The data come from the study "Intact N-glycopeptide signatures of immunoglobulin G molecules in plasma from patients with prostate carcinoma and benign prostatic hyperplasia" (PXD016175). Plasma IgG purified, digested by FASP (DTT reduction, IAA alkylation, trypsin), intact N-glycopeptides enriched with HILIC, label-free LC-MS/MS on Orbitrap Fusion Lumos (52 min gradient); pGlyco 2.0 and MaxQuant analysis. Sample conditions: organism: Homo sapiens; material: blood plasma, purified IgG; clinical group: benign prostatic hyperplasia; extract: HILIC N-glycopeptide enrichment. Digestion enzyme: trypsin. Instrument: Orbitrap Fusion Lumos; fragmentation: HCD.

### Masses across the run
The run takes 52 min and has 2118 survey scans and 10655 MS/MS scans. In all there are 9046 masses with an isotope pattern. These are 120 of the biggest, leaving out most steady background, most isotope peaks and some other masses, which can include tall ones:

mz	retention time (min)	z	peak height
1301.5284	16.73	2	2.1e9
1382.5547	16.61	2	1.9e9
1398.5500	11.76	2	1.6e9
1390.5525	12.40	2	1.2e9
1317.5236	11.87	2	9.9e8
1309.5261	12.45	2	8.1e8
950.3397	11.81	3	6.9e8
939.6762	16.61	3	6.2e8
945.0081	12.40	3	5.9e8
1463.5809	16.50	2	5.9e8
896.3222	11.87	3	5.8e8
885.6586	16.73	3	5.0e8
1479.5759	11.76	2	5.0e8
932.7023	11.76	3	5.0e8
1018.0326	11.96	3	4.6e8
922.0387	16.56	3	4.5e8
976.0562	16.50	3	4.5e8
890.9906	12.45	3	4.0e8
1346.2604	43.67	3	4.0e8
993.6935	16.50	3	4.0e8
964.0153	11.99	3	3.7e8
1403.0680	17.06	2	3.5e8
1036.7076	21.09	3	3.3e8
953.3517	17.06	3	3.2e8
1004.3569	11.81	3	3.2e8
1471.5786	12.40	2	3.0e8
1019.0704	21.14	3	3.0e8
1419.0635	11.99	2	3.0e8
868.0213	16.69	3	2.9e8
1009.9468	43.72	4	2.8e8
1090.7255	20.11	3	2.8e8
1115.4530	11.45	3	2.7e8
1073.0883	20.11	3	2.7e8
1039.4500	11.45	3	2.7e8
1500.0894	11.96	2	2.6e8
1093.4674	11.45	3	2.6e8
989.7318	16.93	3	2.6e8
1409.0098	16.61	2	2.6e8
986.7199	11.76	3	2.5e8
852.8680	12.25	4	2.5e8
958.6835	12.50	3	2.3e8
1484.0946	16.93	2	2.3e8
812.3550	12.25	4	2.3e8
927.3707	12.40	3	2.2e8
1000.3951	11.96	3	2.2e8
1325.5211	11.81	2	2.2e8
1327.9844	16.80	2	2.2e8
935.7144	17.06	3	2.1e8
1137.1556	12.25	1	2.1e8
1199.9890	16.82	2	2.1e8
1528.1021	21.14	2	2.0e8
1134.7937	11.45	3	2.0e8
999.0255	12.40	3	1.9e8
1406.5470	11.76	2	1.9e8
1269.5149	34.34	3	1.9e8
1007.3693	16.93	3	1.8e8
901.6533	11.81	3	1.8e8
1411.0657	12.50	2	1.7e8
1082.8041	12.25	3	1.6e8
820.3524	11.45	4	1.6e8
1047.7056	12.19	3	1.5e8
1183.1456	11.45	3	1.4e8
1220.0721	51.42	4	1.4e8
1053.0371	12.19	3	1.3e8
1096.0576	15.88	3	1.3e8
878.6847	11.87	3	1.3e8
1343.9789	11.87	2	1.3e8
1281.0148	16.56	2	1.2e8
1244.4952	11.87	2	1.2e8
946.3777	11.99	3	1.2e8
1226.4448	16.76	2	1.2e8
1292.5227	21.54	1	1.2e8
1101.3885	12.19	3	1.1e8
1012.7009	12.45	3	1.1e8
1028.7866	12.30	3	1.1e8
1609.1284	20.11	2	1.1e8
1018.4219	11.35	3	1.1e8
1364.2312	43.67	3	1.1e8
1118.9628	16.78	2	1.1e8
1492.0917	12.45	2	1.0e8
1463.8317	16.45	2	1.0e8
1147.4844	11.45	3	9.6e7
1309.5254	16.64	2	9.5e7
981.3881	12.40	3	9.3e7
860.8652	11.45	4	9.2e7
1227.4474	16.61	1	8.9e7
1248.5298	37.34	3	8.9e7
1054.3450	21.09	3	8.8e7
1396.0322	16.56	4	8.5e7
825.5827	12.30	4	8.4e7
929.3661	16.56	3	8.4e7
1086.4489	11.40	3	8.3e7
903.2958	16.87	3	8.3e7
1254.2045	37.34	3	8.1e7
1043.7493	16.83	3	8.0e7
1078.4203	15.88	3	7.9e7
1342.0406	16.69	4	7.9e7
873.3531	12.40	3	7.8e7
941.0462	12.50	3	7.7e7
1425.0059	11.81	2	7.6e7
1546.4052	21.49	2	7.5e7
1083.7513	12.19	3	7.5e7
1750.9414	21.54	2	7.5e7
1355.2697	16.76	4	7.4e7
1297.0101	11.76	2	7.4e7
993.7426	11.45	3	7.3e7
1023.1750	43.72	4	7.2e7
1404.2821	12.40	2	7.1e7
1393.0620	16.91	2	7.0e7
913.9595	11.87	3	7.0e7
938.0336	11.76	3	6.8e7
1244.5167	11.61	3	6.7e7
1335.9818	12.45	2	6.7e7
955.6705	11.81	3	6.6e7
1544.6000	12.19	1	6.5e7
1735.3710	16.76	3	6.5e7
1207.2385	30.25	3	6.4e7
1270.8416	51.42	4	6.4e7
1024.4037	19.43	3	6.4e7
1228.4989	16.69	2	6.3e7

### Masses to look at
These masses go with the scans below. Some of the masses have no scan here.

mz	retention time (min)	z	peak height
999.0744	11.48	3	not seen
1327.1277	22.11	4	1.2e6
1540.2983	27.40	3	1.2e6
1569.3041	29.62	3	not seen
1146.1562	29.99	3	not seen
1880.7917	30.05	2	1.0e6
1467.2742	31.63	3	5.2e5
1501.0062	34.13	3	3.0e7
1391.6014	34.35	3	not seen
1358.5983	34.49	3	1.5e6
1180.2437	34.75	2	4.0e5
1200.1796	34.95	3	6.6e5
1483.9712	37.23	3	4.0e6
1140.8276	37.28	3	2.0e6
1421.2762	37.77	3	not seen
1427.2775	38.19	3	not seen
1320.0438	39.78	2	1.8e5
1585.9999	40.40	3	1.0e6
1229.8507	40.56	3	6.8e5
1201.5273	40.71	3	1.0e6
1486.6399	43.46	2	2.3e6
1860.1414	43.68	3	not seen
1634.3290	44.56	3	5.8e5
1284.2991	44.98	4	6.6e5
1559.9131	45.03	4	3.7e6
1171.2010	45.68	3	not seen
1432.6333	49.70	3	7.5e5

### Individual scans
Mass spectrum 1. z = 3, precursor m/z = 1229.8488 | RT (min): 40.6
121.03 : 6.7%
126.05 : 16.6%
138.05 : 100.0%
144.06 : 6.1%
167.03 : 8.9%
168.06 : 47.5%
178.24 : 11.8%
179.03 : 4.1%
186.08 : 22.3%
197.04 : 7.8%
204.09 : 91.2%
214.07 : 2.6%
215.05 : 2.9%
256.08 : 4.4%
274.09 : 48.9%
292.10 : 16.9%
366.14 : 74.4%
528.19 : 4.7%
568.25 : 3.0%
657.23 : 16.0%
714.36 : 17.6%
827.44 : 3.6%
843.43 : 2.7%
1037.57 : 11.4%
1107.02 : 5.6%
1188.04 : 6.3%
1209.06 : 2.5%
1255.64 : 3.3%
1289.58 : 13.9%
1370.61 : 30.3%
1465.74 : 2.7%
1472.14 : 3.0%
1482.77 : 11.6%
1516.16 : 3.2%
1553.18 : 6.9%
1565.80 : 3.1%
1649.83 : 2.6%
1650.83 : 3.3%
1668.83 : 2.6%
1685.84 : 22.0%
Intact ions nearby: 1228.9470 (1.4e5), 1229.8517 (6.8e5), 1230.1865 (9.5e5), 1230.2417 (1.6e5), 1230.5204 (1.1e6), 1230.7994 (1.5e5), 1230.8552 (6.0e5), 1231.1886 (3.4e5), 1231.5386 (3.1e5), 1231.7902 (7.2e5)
Interpreted peaks: 138.05 ox HexNAc fragment, 144.06 ox HexNAc fragment, 168.06 ox HexNAc-2H2O, 186.08 ox HexNAc-H2O, 204.09 ox HexNAc, 274.09 ox NeuAc-H2O, 292.10 ox NeuAc, 366.14 ox HexHexNAc, 528.19 ox Hex2HexNAc, 568.25 int PADFH, 657.23 ox HexHexNAcNeuAc, 714.36 y(6), 827.44 y(7), 843.43 Y1++, 1037.57 y(9), 1107.02 Y4++, 1188.04 Y5++, 1255.64 y(11), 1482.77 Y0, 1685.84 Y1
Top candidate: N[Glycan:HexNAc4Hex5NeuAc2]LSMPLLPADFHK
Assignment confidence: 0.90

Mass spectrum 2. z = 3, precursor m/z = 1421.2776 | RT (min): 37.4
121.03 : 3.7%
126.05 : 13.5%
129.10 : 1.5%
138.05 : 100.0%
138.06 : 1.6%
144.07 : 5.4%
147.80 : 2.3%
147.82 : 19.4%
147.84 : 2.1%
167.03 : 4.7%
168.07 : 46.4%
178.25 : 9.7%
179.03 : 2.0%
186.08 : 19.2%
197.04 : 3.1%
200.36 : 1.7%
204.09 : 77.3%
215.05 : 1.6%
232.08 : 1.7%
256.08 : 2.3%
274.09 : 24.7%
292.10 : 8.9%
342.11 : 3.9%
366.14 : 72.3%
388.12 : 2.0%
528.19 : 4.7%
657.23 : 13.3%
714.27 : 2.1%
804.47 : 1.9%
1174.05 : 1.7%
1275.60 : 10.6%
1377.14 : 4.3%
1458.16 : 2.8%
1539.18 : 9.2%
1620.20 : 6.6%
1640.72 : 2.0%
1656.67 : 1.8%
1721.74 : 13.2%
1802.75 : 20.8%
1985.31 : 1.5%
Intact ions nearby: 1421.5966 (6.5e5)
Interpreted peaks: none
Top candidate: not identified

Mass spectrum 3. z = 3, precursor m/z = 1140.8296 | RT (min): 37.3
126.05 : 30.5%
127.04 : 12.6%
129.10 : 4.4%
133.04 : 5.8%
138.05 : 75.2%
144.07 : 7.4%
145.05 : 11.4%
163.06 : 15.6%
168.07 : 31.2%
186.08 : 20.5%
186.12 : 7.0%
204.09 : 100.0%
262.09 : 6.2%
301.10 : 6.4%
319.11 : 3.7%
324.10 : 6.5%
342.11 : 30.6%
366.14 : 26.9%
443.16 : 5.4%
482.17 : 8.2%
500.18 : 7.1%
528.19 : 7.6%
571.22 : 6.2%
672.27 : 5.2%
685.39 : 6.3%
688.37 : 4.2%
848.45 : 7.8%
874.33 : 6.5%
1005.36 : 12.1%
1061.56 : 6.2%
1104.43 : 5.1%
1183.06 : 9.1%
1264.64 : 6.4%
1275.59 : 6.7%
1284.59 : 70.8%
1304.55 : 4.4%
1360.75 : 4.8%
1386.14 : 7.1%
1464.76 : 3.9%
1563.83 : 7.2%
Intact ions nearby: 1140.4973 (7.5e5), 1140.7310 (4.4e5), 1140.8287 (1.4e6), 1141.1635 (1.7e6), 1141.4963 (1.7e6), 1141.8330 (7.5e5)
Interpreted peaks: 133.04 Imm-C(cam), 138.05 ox HexNAc fragment, 144.07 ox HexNAc fragment, 168.07 ox HexNAc-2H2O, 186.08 ox HexNAc-H2O, 186.12 int GK, 204.09 ox HexNAc, 262.09 int TC[Carbamidomethyl], 301.10 int GTC[Carbamidomethyl]-H2O, 319.11 int GTC[Carbamidomethyl], 324.10 y(2)-H2O, 342.11 y(2), 366.14 ox HexHexNAc, 443.16 y(3), 482.17 y(4)-H2O, 500.18 y(4), 528.19 ox Hex2HexNAc, 571.22 y(5), 672.27 y(6), 685.39 b(7), 688.37 int PTLYNV, 848.45 b(8), 874.33 y(8), 1005.36 y(9), 1061.56 b(10), 1104.43 y(10), 1183.06 Y0++, 1284.59 Y1++, 1304.55 y(12), 1360.75 b(13), 1386.14 Y2++
Top candidate: STGKPTLYN[Glycan:HexNAc2Hex4]VSLVMSDTAGTC[Carbamidomethyl]Y as its M+1 isotope
Assignment confidence: 0.90

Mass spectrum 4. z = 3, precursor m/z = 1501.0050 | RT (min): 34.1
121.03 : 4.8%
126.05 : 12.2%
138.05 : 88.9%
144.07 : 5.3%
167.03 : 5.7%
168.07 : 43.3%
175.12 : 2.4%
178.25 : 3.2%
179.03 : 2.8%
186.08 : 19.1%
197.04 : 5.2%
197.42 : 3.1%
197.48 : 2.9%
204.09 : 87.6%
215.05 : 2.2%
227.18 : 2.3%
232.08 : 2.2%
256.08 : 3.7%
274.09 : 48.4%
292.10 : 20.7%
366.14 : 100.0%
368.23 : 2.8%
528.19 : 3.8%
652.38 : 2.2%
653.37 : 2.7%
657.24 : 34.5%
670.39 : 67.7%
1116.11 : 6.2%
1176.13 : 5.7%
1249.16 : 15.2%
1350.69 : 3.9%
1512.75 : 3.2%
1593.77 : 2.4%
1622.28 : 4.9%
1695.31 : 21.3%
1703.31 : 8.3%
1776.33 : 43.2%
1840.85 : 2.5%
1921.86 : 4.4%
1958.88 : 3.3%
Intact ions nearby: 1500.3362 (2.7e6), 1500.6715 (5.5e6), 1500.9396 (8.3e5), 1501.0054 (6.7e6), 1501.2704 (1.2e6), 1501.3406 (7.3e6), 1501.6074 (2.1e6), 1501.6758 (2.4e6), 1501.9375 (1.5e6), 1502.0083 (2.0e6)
Interpreted peaks: none
Top candidate: none found

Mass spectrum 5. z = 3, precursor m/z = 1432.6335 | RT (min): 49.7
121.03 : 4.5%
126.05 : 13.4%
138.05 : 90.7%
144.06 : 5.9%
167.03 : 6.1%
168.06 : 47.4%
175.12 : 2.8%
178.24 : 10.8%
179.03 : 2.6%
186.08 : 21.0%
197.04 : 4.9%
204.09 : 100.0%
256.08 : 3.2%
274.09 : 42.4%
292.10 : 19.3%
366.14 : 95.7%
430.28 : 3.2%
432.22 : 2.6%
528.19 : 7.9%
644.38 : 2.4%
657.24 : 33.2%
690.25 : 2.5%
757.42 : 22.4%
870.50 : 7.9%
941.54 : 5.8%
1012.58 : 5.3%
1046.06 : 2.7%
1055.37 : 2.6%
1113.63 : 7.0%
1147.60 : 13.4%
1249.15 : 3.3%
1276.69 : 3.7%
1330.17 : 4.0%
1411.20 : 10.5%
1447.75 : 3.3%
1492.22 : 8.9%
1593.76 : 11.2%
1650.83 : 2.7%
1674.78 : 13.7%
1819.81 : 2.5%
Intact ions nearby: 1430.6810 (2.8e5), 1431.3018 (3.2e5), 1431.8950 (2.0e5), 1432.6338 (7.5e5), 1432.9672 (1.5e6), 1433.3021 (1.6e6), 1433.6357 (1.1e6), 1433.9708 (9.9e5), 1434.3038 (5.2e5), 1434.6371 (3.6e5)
Interpreted peaks: 138.05 ox HexNAc fragment, 144.06 ox HexNAc fragment, 168.06 ox HexNAc-2H2O, 175.12 y(1), 186.08 ox HexNAc-H2O, 204.09 ox HexNAc, 274.09 ox NeuAc-H2O, 292.10 ox NeuAc, 366.14 ox HexHexNAc, 430.28 y(4), 432.22 b(5), 528.19 ox Hex2HexNAc, 644.38 b(7), 657.24 ox HexHexNAcNeuAc, 757.42 y(7), 870.50 y(8), 941.54 y(9), 1012.58 y(10), 1046.06 Y0++, 1113.63 y(11), 1147.60 Y1++, 1249.15 Y2++, 1276.69 y(12), 1330.17 Y3++, 1411.20 Y4++, 1447.75 y(14), 1492.22 Y5++
Top candidate: GFGVAIVGN[Glycan:HexNAc4Hex5NeuAc2]YTAALPTEAALR
Assignment confidence: 0.90

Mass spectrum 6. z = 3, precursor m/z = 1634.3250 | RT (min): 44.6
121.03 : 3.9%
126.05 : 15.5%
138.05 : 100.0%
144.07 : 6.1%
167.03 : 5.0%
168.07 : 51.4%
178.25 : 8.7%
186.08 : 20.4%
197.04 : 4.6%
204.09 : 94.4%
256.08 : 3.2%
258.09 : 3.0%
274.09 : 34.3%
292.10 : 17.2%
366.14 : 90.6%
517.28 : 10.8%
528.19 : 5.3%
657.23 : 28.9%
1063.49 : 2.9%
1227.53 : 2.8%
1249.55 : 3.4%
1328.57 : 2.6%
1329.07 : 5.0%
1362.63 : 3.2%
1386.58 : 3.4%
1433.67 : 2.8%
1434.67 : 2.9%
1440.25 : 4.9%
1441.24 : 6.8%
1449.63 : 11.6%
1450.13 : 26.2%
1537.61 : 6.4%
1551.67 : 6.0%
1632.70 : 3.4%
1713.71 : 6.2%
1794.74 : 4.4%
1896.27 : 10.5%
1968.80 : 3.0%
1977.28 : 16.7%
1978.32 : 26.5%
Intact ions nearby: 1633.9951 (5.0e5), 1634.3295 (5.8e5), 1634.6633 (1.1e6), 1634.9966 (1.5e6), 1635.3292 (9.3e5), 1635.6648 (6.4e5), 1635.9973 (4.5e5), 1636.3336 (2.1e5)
Interpreted peaks: none
Top candidate: none found

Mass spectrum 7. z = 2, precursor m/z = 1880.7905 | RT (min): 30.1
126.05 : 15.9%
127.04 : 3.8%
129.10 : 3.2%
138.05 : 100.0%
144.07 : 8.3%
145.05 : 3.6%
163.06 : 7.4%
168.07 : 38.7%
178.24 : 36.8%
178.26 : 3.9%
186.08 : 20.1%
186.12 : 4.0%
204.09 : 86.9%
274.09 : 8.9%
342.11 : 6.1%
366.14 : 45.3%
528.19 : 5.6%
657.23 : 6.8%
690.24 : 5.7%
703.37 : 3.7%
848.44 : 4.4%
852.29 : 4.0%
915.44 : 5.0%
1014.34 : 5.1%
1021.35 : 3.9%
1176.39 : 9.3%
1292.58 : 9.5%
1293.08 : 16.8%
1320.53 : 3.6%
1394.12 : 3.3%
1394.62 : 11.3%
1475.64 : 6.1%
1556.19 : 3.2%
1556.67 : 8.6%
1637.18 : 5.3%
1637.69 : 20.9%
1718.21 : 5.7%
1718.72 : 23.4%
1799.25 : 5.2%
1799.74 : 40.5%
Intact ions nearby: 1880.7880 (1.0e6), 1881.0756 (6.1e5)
Interpreted peaks: none
Top candidate: not identified

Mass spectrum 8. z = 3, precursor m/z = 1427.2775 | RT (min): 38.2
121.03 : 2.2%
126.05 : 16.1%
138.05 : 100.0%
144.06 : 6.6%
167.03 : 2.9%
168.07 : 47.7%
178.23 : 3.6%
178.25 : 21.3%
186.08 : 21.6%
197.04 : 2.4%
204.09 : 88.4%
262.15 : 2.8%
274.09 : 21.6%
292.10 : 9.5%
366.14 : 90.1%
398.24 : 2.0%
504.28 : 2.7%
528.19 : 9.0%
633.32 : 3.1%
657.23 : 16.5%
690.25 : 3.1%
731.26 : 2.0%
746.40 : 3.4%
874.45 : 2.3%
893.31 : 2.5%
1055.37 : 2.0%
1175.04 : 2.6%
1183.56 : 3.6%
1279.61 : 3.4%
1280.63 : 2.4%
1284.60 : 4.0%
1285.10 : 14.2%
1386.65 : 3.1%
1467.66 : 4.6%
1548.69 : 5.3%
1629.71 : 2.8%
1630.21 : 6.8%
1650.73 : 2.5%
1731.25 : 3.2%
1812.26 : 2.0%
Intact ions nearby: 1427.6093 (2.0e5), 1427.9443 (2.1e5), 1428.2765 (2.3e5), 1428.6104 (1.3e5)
Interpreted peaks: none
Top candidate: none found

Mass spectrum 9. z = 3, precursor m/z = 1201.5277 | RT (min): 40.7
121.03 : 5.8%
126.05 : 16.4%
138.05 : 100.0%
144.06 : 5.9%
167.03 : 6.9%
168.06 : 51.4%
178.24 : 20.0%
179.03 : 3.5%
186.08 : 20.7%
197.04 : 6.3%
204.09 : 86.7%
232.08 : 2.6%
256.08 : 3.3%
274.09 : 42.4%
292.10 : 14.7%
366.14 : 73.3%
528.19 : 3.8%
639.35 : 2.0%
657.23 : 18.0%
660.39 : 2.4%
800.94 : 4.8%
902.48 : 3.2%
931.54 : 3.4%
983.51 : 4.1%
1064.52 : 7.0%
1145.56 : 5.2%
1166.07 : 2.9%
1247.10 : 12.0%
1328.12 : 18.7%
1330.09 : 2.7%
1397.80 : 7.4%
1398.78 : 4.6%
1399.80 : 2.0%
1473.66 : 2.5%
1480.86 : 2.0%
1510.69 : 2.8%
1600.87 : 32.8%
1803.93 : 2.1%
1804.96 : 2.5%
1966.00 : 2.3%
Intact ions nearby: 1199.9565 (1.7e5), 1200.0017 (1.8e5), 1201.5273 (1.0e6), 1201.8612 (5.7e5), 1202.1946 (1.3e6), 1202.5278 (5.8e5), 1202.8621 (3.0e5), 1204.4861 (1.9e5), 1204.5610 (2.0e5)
Interpreted peaks: 138.05 ox HexNAc fragment, 144.06 ox HexNAc fragment, 168.06 ox HexNAc-2H2O, 186.08 ox HexNAc-H2O, 204.09 ox HexNAc, 274.09 ox NeuAc-H2O, 292.10 ox NeuAc, 366.14 ox HexHexNAc, 528.19 ox Hex2HexNAc, 639.35 b(7), 657.23 ox HexHexNAcNeuAc, 660.39 y(6), 800.94 Y1++, 902.48 Y2++, 931.54 y(9), 983.51 Y3++, 1064.52 Y4++, 1145.56 Y5++, 1397.80 Y0, 1600.87 Y1, 1803.93 Y2, 1966.00 Y3
Top candidate: VPGN[Glycan:HexNAc4Hex5NeuAc2]VTAVLGETLK
Assignment confidence: 0.90

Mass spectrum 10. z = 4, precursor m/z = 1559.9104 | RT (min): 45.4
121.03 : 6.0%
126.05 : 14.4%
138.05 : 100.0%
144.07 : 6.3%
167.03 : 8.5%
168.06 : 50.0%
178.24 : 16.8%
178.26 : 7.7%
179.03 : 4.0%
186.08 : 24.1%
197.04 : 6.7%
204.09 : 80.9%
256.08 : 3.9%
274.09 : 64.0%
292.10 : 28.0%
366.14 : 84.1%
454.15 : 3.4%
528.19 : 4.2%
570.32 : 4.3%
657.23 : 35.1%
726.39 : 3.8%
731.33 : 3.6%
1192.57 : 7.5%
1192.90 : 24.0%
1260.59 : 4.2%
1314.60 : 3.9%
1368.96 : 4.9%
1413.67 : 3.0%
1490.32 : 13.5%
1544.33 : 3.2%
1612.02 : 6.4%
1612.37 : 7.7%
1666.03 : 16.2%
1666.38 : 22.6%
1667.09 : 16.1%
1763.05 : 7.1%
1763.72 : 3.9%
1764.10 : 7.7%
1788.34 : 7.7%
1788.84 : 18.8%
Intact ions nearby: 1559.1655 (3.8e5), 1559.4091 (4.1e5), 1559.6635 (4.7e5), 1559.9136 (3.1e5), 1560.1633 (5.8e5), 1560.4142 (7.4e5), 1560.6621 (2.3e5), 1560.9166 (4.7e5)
Interpreted peaks: none
Top candidate: not identified

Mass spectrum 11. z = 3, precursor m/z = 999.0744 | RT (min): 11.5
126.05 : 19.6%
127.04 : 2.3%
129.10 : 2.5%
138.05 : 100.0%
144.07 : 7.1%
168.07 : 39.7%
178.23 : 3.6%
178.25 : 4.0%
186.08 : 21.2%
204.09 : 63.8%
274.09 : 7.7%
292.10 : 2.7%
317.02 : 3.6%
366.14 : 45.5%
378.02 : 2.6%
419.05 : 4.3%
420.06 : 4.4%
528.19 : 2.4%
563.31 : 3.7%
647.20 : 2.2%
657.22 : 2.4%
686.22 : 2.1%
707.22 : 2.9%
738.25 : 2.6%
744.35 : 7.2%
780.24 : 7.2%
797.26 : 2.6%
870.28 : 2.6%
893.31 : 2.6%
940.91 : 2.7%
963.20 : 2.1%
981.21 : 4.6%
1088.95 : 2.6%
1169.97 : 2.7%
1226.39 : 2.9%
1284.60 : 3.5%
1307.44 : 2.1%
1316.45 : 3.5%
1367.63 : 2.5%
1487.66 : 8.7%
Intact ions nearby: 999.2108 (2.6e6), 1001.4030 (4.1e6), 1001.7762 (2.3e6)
Interpreted peaks: none
Top candidate: unidentified

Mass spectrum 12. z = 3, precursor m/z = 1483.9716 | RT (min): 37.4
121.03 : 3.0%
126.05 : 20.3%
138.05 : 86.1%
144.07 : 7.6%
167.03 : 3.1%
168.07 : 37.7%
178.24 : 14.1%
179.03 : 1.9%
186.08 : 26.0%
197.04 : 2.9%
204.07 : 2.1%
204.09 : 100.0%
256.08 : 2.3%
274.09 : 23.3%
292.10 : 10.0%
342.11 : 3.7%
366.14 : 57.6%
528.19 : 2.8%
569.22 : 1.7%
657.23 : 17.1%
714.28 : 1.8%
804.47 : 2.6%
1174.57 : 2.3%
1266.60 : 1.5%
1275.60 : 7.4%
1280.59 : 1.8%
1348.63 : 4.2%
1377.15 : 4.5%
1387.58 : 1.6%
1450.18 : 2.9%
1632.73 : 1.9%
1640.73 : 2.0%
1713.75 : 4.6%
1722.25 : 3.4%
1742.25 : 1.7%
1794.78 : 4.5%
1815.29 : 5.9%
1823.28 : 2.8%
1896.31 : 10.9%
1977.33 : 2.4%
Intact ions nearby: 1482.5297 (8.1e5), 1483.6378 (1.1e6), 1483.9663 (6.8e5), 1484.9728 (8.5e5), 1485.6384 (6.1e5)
Interpreted peaks: none
Top candidate: unknown

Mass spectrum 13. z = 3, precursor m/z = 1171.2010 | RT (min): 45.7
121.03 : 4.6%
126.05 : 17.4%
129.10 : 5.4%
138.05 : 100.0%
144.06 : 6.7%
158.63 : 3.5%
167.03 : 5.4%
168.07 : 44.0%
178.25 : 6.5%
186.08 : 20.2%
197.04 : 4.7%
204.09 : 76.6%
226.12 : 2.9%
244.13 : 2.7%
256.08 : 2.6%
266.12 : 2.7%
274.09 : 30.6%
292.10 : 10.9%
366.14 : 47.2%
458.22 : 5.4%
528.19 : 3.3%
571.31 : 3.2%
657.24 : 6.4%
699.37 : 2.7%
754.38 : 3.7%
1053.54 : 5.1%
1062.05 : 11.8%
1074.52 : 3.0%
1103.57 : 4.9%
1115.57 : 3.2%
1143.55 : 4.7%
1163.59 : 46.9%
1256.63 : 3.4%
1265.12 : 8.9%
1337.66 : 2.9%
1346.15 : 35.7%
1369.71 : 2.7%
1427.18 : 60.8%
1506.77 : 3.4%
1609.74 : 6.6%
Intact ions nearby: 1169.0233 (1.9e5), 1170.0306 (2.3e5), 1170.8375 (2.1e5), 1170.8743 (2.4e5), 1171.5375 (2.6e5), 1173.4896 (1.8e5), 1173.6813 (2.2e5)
Interpreted peaks: 129.10 y(1)-H2O, 138.05 ox HexNAc fragment, 144.06 ox HexNAc fragment, 168.07 ox HexNAc-2H2O, 186.08 ox HexNAc-H2O, 204.09 ox HexNAc, 244.13 y(2)-NH3, 266.12 int HQ, 274.09 ox NeuAc-H2O, 292.10 ox NeuAc, 366.14 ox HexHexNAc, 458.22 b(4), 528.19 ox Hex2HexNAc, 571.31 b(5), 657.24 ox HexHexNAcNeuAc, 699.37 b(6), 754.38 y(6), 1062.05 Y0++, 1143.55 b(10), 1163.59 Y1++, 1256.63 b(11), 1265.12 Y2++, 1346.15 Y3++, 1369.71 b(12), 1427.18 Y4++, 1506.77 b(13)
Top candidate: VDKDLQSLEDILHQVEN[Glycan:HexNAc3Hex3NeuAc1]K as its M+2 isotope
Assignment confidence: 0.90

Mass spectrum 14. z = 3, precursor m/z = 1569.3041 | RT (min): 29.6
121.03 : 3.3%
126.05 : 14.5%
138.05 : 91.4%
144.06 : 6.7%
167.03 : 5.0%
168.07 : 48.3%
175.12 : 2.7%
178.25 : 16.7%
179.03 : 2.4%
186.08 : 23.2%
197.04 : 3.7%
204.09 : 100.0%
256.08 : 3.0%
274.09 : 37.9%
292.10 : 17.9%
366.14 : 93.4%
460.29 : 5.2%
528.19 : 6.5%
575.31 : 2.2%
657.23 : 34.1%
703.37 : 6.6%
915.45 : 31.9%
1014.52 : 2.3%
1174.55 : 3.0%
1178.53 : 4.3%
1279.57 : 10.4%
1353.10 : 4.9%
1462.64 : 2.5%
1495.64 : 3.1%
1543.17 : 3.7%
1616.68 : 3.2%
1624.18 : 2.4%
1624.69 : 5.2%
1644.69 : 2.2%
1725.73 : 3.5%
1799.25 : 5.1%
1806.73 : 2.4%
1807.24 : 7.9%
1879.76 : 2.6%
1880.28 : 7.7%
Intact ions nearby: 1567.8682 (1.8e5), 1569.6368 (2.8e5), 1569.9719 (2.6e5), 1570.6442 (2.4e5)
Interpreted peaks: 138.05 ox HexNAc fragment, 144.06 ox HexNAc fragment, 168.07 ox HexNAc-2H2O, 175.12 y(1), 186.08 ox HexNAc-H2O, 204.09 ox HexNAc, 274.09 ox NeuAc-H2O, 292.10 ox NeuAc, 366.14 ox HexHexNAc, 460.29 y(4), 528.19 ox Hex2HexNAc, 575.31 y(5), 657.23 ox HexHexNAcNeuAc, 703.37 y(6), 915.45 y(8), 1014.52 y(9), 1174.55 y(10), 1279.57 Y1++, 1495.64 y(13), 1543.17 Y4++
Top candidate: GLTFQQN[Glycan:HexNAc4Hex5Fuc1NeuAc2]ASSM[Oxidation]C[Carbamidomethyl]VPDQDTAIR
Assignment confidence: 0.90

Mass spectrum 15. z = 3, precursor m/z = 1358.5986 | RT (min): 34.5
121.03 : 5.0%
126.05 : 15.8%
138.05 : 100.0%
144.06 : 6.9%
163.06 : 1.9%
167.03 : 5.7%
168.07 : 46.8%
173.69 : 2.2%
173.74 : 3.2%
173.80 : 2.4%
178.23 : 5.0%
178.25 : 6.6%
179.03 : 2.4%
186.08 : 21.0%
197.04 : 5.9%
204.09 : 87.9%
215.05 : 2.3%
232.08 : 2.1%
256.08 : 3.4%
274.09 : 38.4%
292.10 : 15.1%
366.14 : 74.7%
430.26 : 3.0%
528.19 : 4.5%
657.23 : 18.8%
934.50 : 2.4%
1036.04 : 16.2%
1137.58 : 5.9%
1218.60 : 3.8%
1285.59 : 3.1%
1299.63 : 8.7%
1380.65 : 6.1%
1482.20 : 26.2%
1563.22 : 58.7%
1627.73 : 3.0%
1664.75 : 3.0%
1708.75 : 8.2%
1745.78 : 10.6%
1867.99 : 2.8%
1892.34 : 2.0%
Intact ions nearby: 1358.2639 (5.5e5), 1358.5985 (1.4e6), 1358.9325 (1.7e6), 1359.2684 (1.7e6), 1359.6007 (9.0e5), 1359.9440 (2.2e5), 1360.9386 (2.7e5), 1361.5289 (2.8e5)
Interpreted peaks: none
Top candidate: not identified

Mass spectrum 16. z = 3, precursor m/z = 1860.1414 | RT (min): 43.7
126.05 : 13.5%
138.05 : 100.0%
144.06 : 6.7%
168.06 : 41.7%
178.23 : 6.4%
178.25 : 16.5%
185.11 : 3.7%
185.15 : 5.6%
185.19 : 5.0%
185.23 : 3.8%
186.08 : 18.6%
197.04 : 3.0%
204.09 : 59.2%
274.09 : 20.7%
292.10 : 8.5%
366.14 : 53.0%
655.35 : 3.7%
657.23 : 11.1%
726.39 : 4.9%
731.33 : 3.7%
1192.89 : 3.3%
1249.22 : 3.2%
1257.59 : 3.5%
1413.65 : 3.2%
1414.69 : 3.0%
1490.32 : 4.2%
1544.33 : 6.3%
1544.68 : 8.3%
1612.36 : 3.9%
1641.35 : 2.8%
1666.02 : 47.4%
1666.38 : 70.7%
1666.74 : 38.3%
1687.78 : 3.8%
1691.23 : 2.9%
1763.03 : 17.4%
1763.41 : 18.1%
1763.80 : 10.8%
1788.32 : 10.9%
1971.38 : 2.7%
Interpreted peaks: none
Top candidate: unidentified

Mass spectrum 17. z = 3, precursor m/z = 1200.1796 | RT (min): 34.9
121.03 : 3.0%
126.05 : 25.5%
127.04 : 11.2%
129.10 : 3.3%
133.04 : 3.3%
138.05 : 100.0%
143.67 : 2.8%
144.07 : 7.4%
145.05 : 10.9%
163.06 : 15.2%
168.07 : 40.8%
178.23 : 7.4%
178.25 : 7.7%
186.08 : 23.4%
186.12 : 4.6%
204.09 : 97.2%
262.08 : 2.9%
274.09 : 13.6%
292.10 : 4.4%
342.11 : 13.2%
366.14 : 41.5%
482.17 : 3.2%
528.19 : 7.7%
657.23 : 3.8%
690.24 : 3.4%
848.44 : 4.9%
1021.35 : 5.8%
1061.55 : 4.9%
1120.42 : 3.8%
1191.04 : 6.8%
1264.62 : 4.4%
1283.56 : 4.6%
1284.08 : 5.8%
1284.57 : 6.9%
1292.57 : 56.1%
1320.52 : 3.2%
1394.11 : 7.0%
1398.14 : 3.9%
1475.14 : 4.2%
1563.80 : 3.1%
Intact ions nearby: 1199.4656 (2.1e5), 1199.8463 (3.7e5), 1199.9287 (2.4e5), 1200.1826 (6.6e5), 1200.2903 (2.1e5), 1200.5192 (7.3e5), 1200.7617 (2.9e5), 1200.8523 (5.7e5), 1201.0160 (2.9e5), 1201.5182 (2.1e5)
Interpreted peaks: 133.04 Imm-C(cam), 138.05 ox HexNAc fragment, 144.07 ox HexNAc fragment, 168.07 ox HexNAc-2H2O, 186.08 ox HexNAc-H2O, 186.12 int GK, 204.09 ox HexNAc, 262.08 int TC[Carbamidomethyl], 342.11 y(2), 366.14 ox HexHexNAc, 482.17 y(4)-H2O, 528.19 ox Hex2HexNAc, 848.44 b(8), 1021.35 y(9), 1061.55 b(10), 1120.42 y(10), 1191.04 Y0++, 1292.57 Y1++, 1320.52 y(12), 1394.11 Y2++, 1475.14 Y3++
Top candidate: STGKPTLYNVSLVM[Oxidation]SDTAGTC[Carbamidomethyl]Y, glycosylated (about 1216 Da of glycan, composition uncertain), taking the precursor as the M+1 isotope peak
Assignment confidence: 0.90

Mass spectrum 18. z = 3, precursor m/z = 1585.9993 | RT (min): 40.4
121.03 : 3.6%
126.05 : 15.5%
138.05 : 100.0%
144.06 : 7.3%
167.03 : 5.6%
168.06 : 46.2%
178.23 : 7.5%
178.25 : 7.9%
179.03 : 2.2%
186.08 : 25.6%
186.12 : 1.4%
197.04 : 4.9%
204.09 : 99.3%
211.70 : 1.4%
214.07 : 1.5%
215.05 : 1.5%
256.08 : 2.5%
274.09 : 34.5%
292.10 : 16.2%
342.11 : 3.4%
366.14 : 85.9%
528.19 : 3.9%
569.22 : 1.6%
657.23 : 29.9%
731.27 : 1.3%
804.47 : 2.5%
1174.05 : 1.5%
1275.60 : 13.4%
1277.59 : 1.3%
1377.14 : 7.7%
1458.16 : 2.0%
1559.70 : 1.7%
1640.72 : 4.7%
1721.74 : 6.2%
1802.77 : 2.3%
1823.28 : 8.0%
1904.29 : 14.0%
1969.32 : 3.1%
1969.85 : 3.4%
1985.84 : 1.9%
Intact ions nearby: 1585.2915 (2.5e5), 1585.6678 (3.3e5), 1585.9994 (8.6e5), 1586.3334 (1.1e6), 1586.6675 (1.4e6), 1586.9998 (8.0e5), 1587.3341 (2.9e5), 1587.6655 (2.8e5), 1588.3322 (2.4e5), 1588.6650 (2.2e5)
Interpreted peaks: none
Top candidate: not identified

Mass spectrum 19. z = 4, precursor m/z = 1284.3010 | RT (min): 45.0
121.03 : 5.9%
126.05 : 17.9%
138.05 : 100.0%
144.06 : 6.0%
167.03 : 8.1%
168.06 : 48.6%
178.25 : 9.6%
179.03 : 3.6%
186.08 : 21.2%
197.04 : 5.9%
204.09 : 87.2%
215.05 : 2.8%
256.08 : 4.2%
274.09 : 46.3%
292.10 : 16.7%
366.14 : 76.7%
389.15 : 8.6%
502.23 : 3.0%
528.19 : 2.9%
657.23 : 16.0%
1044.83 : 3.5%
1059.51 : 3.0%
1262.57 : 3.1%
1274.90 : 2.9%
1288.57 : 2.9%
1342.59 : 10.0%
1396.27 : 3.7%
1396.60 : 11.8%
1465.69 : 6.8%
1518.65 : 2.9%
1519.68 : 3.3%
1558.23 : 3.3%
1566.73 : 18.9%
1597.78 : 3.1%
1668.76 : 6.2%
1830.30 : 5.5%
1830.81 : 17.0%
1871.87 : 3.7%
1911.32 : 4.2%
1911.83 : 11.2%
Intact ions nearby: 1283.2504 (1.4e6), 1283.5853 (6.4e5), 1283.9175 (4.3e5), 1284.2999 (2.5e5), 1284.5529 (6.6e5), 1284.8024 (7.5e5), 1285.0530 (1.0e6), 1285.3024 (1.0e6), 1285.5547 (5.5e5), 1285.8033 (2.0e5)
Interpreted peaks: none
Top candidate: unassigned

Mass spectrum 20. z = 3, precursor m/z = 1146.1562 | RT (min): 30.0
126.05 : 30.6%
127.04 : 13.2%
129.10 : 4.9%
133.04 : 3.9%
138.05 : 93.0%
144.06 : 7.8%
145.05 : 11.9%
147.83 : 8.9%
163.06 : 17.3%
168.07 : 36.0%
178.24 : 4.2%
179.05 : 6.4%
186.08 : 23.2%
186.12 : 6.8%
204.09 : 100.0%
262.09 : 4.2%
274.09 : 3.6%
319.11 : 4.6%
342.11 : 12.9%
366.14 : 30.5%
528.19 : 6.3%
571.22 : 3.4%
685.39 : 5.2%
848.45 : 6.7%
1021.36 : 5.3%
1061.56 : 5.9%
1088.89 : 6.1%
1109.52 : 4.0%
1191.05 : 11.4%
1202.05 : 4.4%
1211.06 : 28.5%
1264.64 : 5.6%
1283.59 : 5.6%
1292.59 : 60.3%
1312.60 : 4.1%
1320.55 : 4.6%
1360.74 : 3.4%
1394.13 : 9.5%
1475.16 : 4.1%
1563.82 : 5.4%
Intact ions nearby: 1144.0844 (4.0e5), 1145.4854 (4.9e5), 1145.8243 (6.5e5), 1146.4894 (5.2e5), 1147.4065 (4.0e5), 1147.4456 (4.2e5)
Interpreted peaks: 133.04 Imm-C(cam), 138.05 ox HexNAc fragment, 144.06 ox HexNAc fragment, 168.07 ox HexNAc-2H2O, 186.08 ox HexNAc-H2O, 186.12 int GK, 204.09 ox HexNAc, 262.09 int TC[Carbamidomethyl], 319.11 int GTC[Carbamidomethyl], 342.11 y(2), 366.14 ox HexHexNAc, 528.19 ox Hex2HexNAc, 571.22 y(5), 685.39 b(7), 848.45 b(8), 1021.36 y(9), 1061.56 b(10), 1191.05 Y0++, 1292.59 Y1++, 1320.55 y(12), 1360.74 b(13), 1394.13 Y2++, 1475.16 Y3++
Top candidate: STGKPTLYNVSLVM[Oxidation]SDTAGTC[Carbamidomethyl]Y carrying about 1054 Da of N-glycan of unsettled composition, taking the precursor as the M+1 isotope peak
Assignment confidence: 0.90

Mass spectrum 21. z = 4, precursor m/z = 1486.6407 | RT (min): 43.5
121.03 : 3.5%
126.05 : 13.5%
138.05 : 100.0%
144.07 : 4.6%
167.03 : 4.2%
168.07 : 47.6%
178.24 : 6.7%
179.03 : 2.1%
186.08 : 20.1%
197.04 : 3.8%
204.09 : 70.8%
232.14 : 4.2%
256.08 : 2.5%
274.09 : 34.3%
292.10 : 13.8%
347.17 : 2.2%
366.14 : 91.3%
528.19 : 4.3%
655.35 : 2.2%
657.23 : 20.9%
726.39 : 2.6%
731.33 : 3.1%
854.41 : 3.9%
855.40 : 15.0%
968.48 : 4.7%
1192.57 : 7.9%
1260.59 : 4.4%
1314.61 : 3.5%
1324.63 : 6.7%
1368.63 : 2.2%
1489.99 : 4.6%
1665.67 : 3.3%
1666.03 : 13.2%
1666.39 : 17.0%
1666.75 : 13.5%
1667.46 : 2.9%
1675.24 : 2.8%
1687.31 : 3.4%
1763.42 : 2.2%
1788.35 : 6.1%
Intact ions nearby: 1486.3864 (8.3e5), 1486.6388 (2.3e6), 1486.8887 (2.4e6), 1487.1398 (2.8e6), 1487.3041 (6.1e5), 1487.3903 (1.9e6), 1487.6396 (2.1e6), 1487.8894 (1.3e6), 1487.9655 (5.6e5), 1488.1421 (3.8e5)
Interpreted peaks: none
Top candidate: no peptide assigned

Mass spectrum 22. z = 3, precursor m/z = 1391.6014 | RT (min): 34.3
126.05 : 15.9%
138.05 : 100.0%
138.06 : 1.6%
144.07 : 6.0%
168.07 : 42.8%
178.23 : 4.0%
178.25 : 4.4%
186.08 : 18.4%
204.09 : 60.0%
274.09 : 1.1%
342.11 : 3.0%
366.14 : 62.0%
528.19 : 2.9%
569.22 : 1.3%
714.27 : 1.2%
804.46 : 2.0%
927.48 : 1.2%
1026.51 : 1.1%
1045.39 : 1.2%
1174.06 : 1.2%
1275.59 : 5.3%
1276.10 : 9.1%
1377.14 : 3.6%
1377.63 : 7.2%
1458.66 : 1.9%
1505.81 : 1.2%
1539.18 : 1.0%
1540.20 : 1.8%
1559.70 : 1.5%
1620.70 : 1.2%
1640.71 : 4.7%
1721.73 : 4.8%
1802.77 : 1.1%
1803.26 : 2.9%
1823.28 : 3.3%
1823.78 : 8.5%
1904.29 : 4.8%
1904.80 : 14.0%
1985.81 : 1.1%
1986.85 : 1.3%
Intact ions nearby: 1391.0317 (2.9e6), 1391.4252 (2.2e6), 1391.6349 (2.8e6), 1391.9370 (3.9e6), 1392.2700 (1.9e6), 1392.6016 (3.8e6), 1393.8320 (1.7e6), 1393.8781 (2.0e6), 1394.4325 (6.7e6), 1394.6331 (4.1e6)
Interpreted peaks: none
Top candidate: unassigned

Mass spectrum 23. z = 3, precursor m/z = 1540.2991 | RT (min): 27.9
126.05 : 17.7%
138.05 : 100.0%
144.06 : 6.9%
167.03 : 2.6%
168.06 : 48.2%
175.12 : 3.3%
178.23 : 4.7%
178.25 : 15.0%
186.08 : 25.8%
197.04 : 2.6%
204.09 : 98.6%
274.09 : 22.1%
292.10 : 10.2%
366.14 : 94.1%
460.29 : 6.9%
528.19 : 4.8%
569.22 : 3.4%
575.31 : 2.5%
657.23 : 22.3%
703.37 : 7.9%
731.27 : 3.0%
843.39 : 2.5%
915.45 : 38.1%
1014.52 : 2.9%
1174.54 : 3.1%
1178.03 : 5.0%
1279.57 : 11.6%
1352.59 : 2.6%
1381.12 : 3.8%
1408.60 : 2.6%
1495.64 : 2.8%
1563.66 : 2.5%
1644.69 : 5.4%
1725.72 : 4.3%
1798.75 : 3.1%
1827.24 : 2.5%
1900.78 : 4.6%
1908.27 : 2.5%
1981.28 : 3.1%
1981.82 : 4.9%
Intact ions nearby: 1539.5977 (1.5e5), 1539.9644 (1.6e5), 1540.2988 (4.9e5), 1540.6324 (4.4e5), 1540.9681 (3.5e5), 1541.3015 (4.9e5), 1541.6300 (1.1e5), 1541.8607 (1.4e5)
Interpreted peaks: 138.05 ox HexNAc fragment, 144.06 ox HexNAc fragment, 168.06 ox HexNAc-2H2O, 175.12 y(1), 186.08 ox HexNAc-H2O, 204.09 ox HexNAc, 274.09 ox NeuAc-H2O, 292.10 ox NeuAc, 366.14 ox HexHexNAc, 460.29 y(4), 528.19 ox Hex2HexNAc, 575.31 y(5), 657.23 ox HexHexNAcNeuAc, 703.37 y(6), 843.39 b(8)-NH3, 915.45 y(8), 1014.52 y(9), 1174.54 y(10), 1178.03 Y0++, 1279.57 Y1++, 1352.59 Y1+Fuc++, 1381.12 Y2++, 1408.60 y(12), 1495.64 y(13)
Top candidate: GLTFQQN[Glycan:HexNAc5Hex5Fuc1NeuAc1]ASSM[Oxidation]C[Carbamidomethyl]VPDQDTAIR as its M+1 isotope
Assignment confidence: 0.90

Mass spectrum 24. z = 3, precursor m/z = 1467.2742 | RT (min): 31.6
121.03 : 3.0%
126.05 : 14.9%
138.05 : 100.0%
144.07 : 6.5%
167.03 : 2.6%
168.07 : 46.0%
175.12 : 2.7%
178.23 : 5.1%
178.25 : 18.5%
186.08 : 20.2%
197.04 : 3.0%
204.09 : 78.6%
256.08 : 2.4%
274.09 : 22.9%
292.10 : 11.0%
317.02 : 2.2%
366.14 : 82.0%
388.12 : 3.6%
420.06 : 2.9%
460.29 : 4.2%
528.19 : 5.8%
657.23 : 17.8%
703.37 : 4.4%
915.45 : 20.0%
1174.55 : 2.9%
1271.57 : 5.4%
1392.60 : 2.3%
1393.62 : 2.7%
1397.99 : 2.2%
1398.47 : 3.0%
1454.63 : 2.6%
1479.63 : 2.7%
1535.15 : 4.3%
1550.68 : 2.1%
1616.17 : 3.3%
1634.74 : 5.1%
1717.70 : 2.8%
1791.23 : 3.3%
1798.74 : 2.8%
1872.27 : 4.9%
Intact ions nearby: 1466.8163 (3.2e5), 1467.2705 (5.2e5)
Interpreted peaks: 138.05 ox HexNAc fragment, 144.07 ox HexNAc fragment, 168.07 ox HexNAc-2H2O, 175.12 y(1), 186.08 ox HexNAc-H2O, 204.09 ox HexNAc, 274.09 ox NeuAc-H2O, 292.10 ox NeuAc, 366.14 ox HexHexNAc, 460.29 y(4), 528.19 ox Hex2HexNAc, 657.23 ox HexHexNAcNeuAc, 703.37 y(6), 915.45 y(8), 1174.55 y(10), 1271.57 Y1++, 1392.60 y(12), 1479.63 y(13), 1535.15 Y4++, 1550.68 y(14), 1616.17 Y5++
Top candidate: GLTFQQN[Glycan:HexNAc4Hex5Fuc1NeuAc1]ASSMC[Carbamidomethyl]VPDQDTAIR as its M+1 isotope
Assignment confidence: 0.90

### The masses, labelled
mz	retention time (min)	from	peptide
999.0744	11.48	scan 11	unassigned
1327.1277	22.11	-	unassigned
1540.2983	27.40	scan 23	GLTFQQN[Glycan:HexNAc5Hex5Fuc1NeuAc1]ASSM[Oxidation]C[Carbamidomethyl]VPDQDTAIR as its M+1 isotope
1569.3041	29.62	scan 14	GLTFQQN[Glycan:HexNAc4Hex5Fuc1NeuAc2]ASSM[Oxidation]C[Carbamidomethyl]VPDQDTAIR
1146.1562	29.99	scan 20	STGKPTLYNVSLVM[Oxidation]SDTAGTC[Carbamidomethyl]Y carrying about 1054 Da of N-glycan of unsettled composition, taking the precursor as the M+1 isotope peak
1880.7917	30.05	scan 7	unassigned
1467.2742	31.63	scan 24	GLTFQQN[Glycan:HexNAc4Hex5Fuc1NeuAc1]ASSMC[Carbamidomethyl]VPDQDTAIR as its M+1 isotope
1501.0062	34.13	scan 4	unassigned
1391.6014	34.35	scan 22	unassigned
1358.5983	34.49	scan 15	unassigned
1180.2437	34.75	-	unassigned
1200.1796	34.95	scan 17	STGKPTLYNVSLVM[Oxidation]SDTAGTC[Carbamidomethyl]Y carrying about 1216 Da of N-glycan of unsettled composition, taking the precursor as the M+1 isotope peak
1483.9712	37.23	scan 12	unassigned
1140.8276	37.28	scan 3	STGKPTLYN[Glycan:HexNAc2Hex4]VSLVMSDTAGTC[Carbamidomethyl]Y as its M+1 isotope
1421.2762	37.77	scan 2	unassigned
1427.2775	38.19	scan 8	unassigned
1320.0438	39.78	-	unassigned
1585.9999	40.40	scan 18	unassigned
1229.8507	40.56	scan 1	N[Glycan:HexNAc4Hex5NeuAc2]LSMPLLPADFHK
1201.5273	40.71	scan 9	VPGN[Glycan:HexNAc4Hex5NeuAc2]VTAVLGETLK
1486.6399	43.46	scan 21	unassigned
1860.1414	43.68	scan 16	unassigned
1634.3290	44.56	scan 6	unassigned
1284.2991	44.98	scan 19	unassigned
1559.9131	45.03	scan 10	unassigned
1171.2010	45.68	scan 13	VDKDLQSLEDILHQVEN[Glycan:HexNAc3Hex3NeuAc1]K as its M+2 isotope
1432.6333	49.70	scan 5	GFGVAIVGN[Glycan:HexNAc4Hex5NeuAc2]YTAALPTEAALR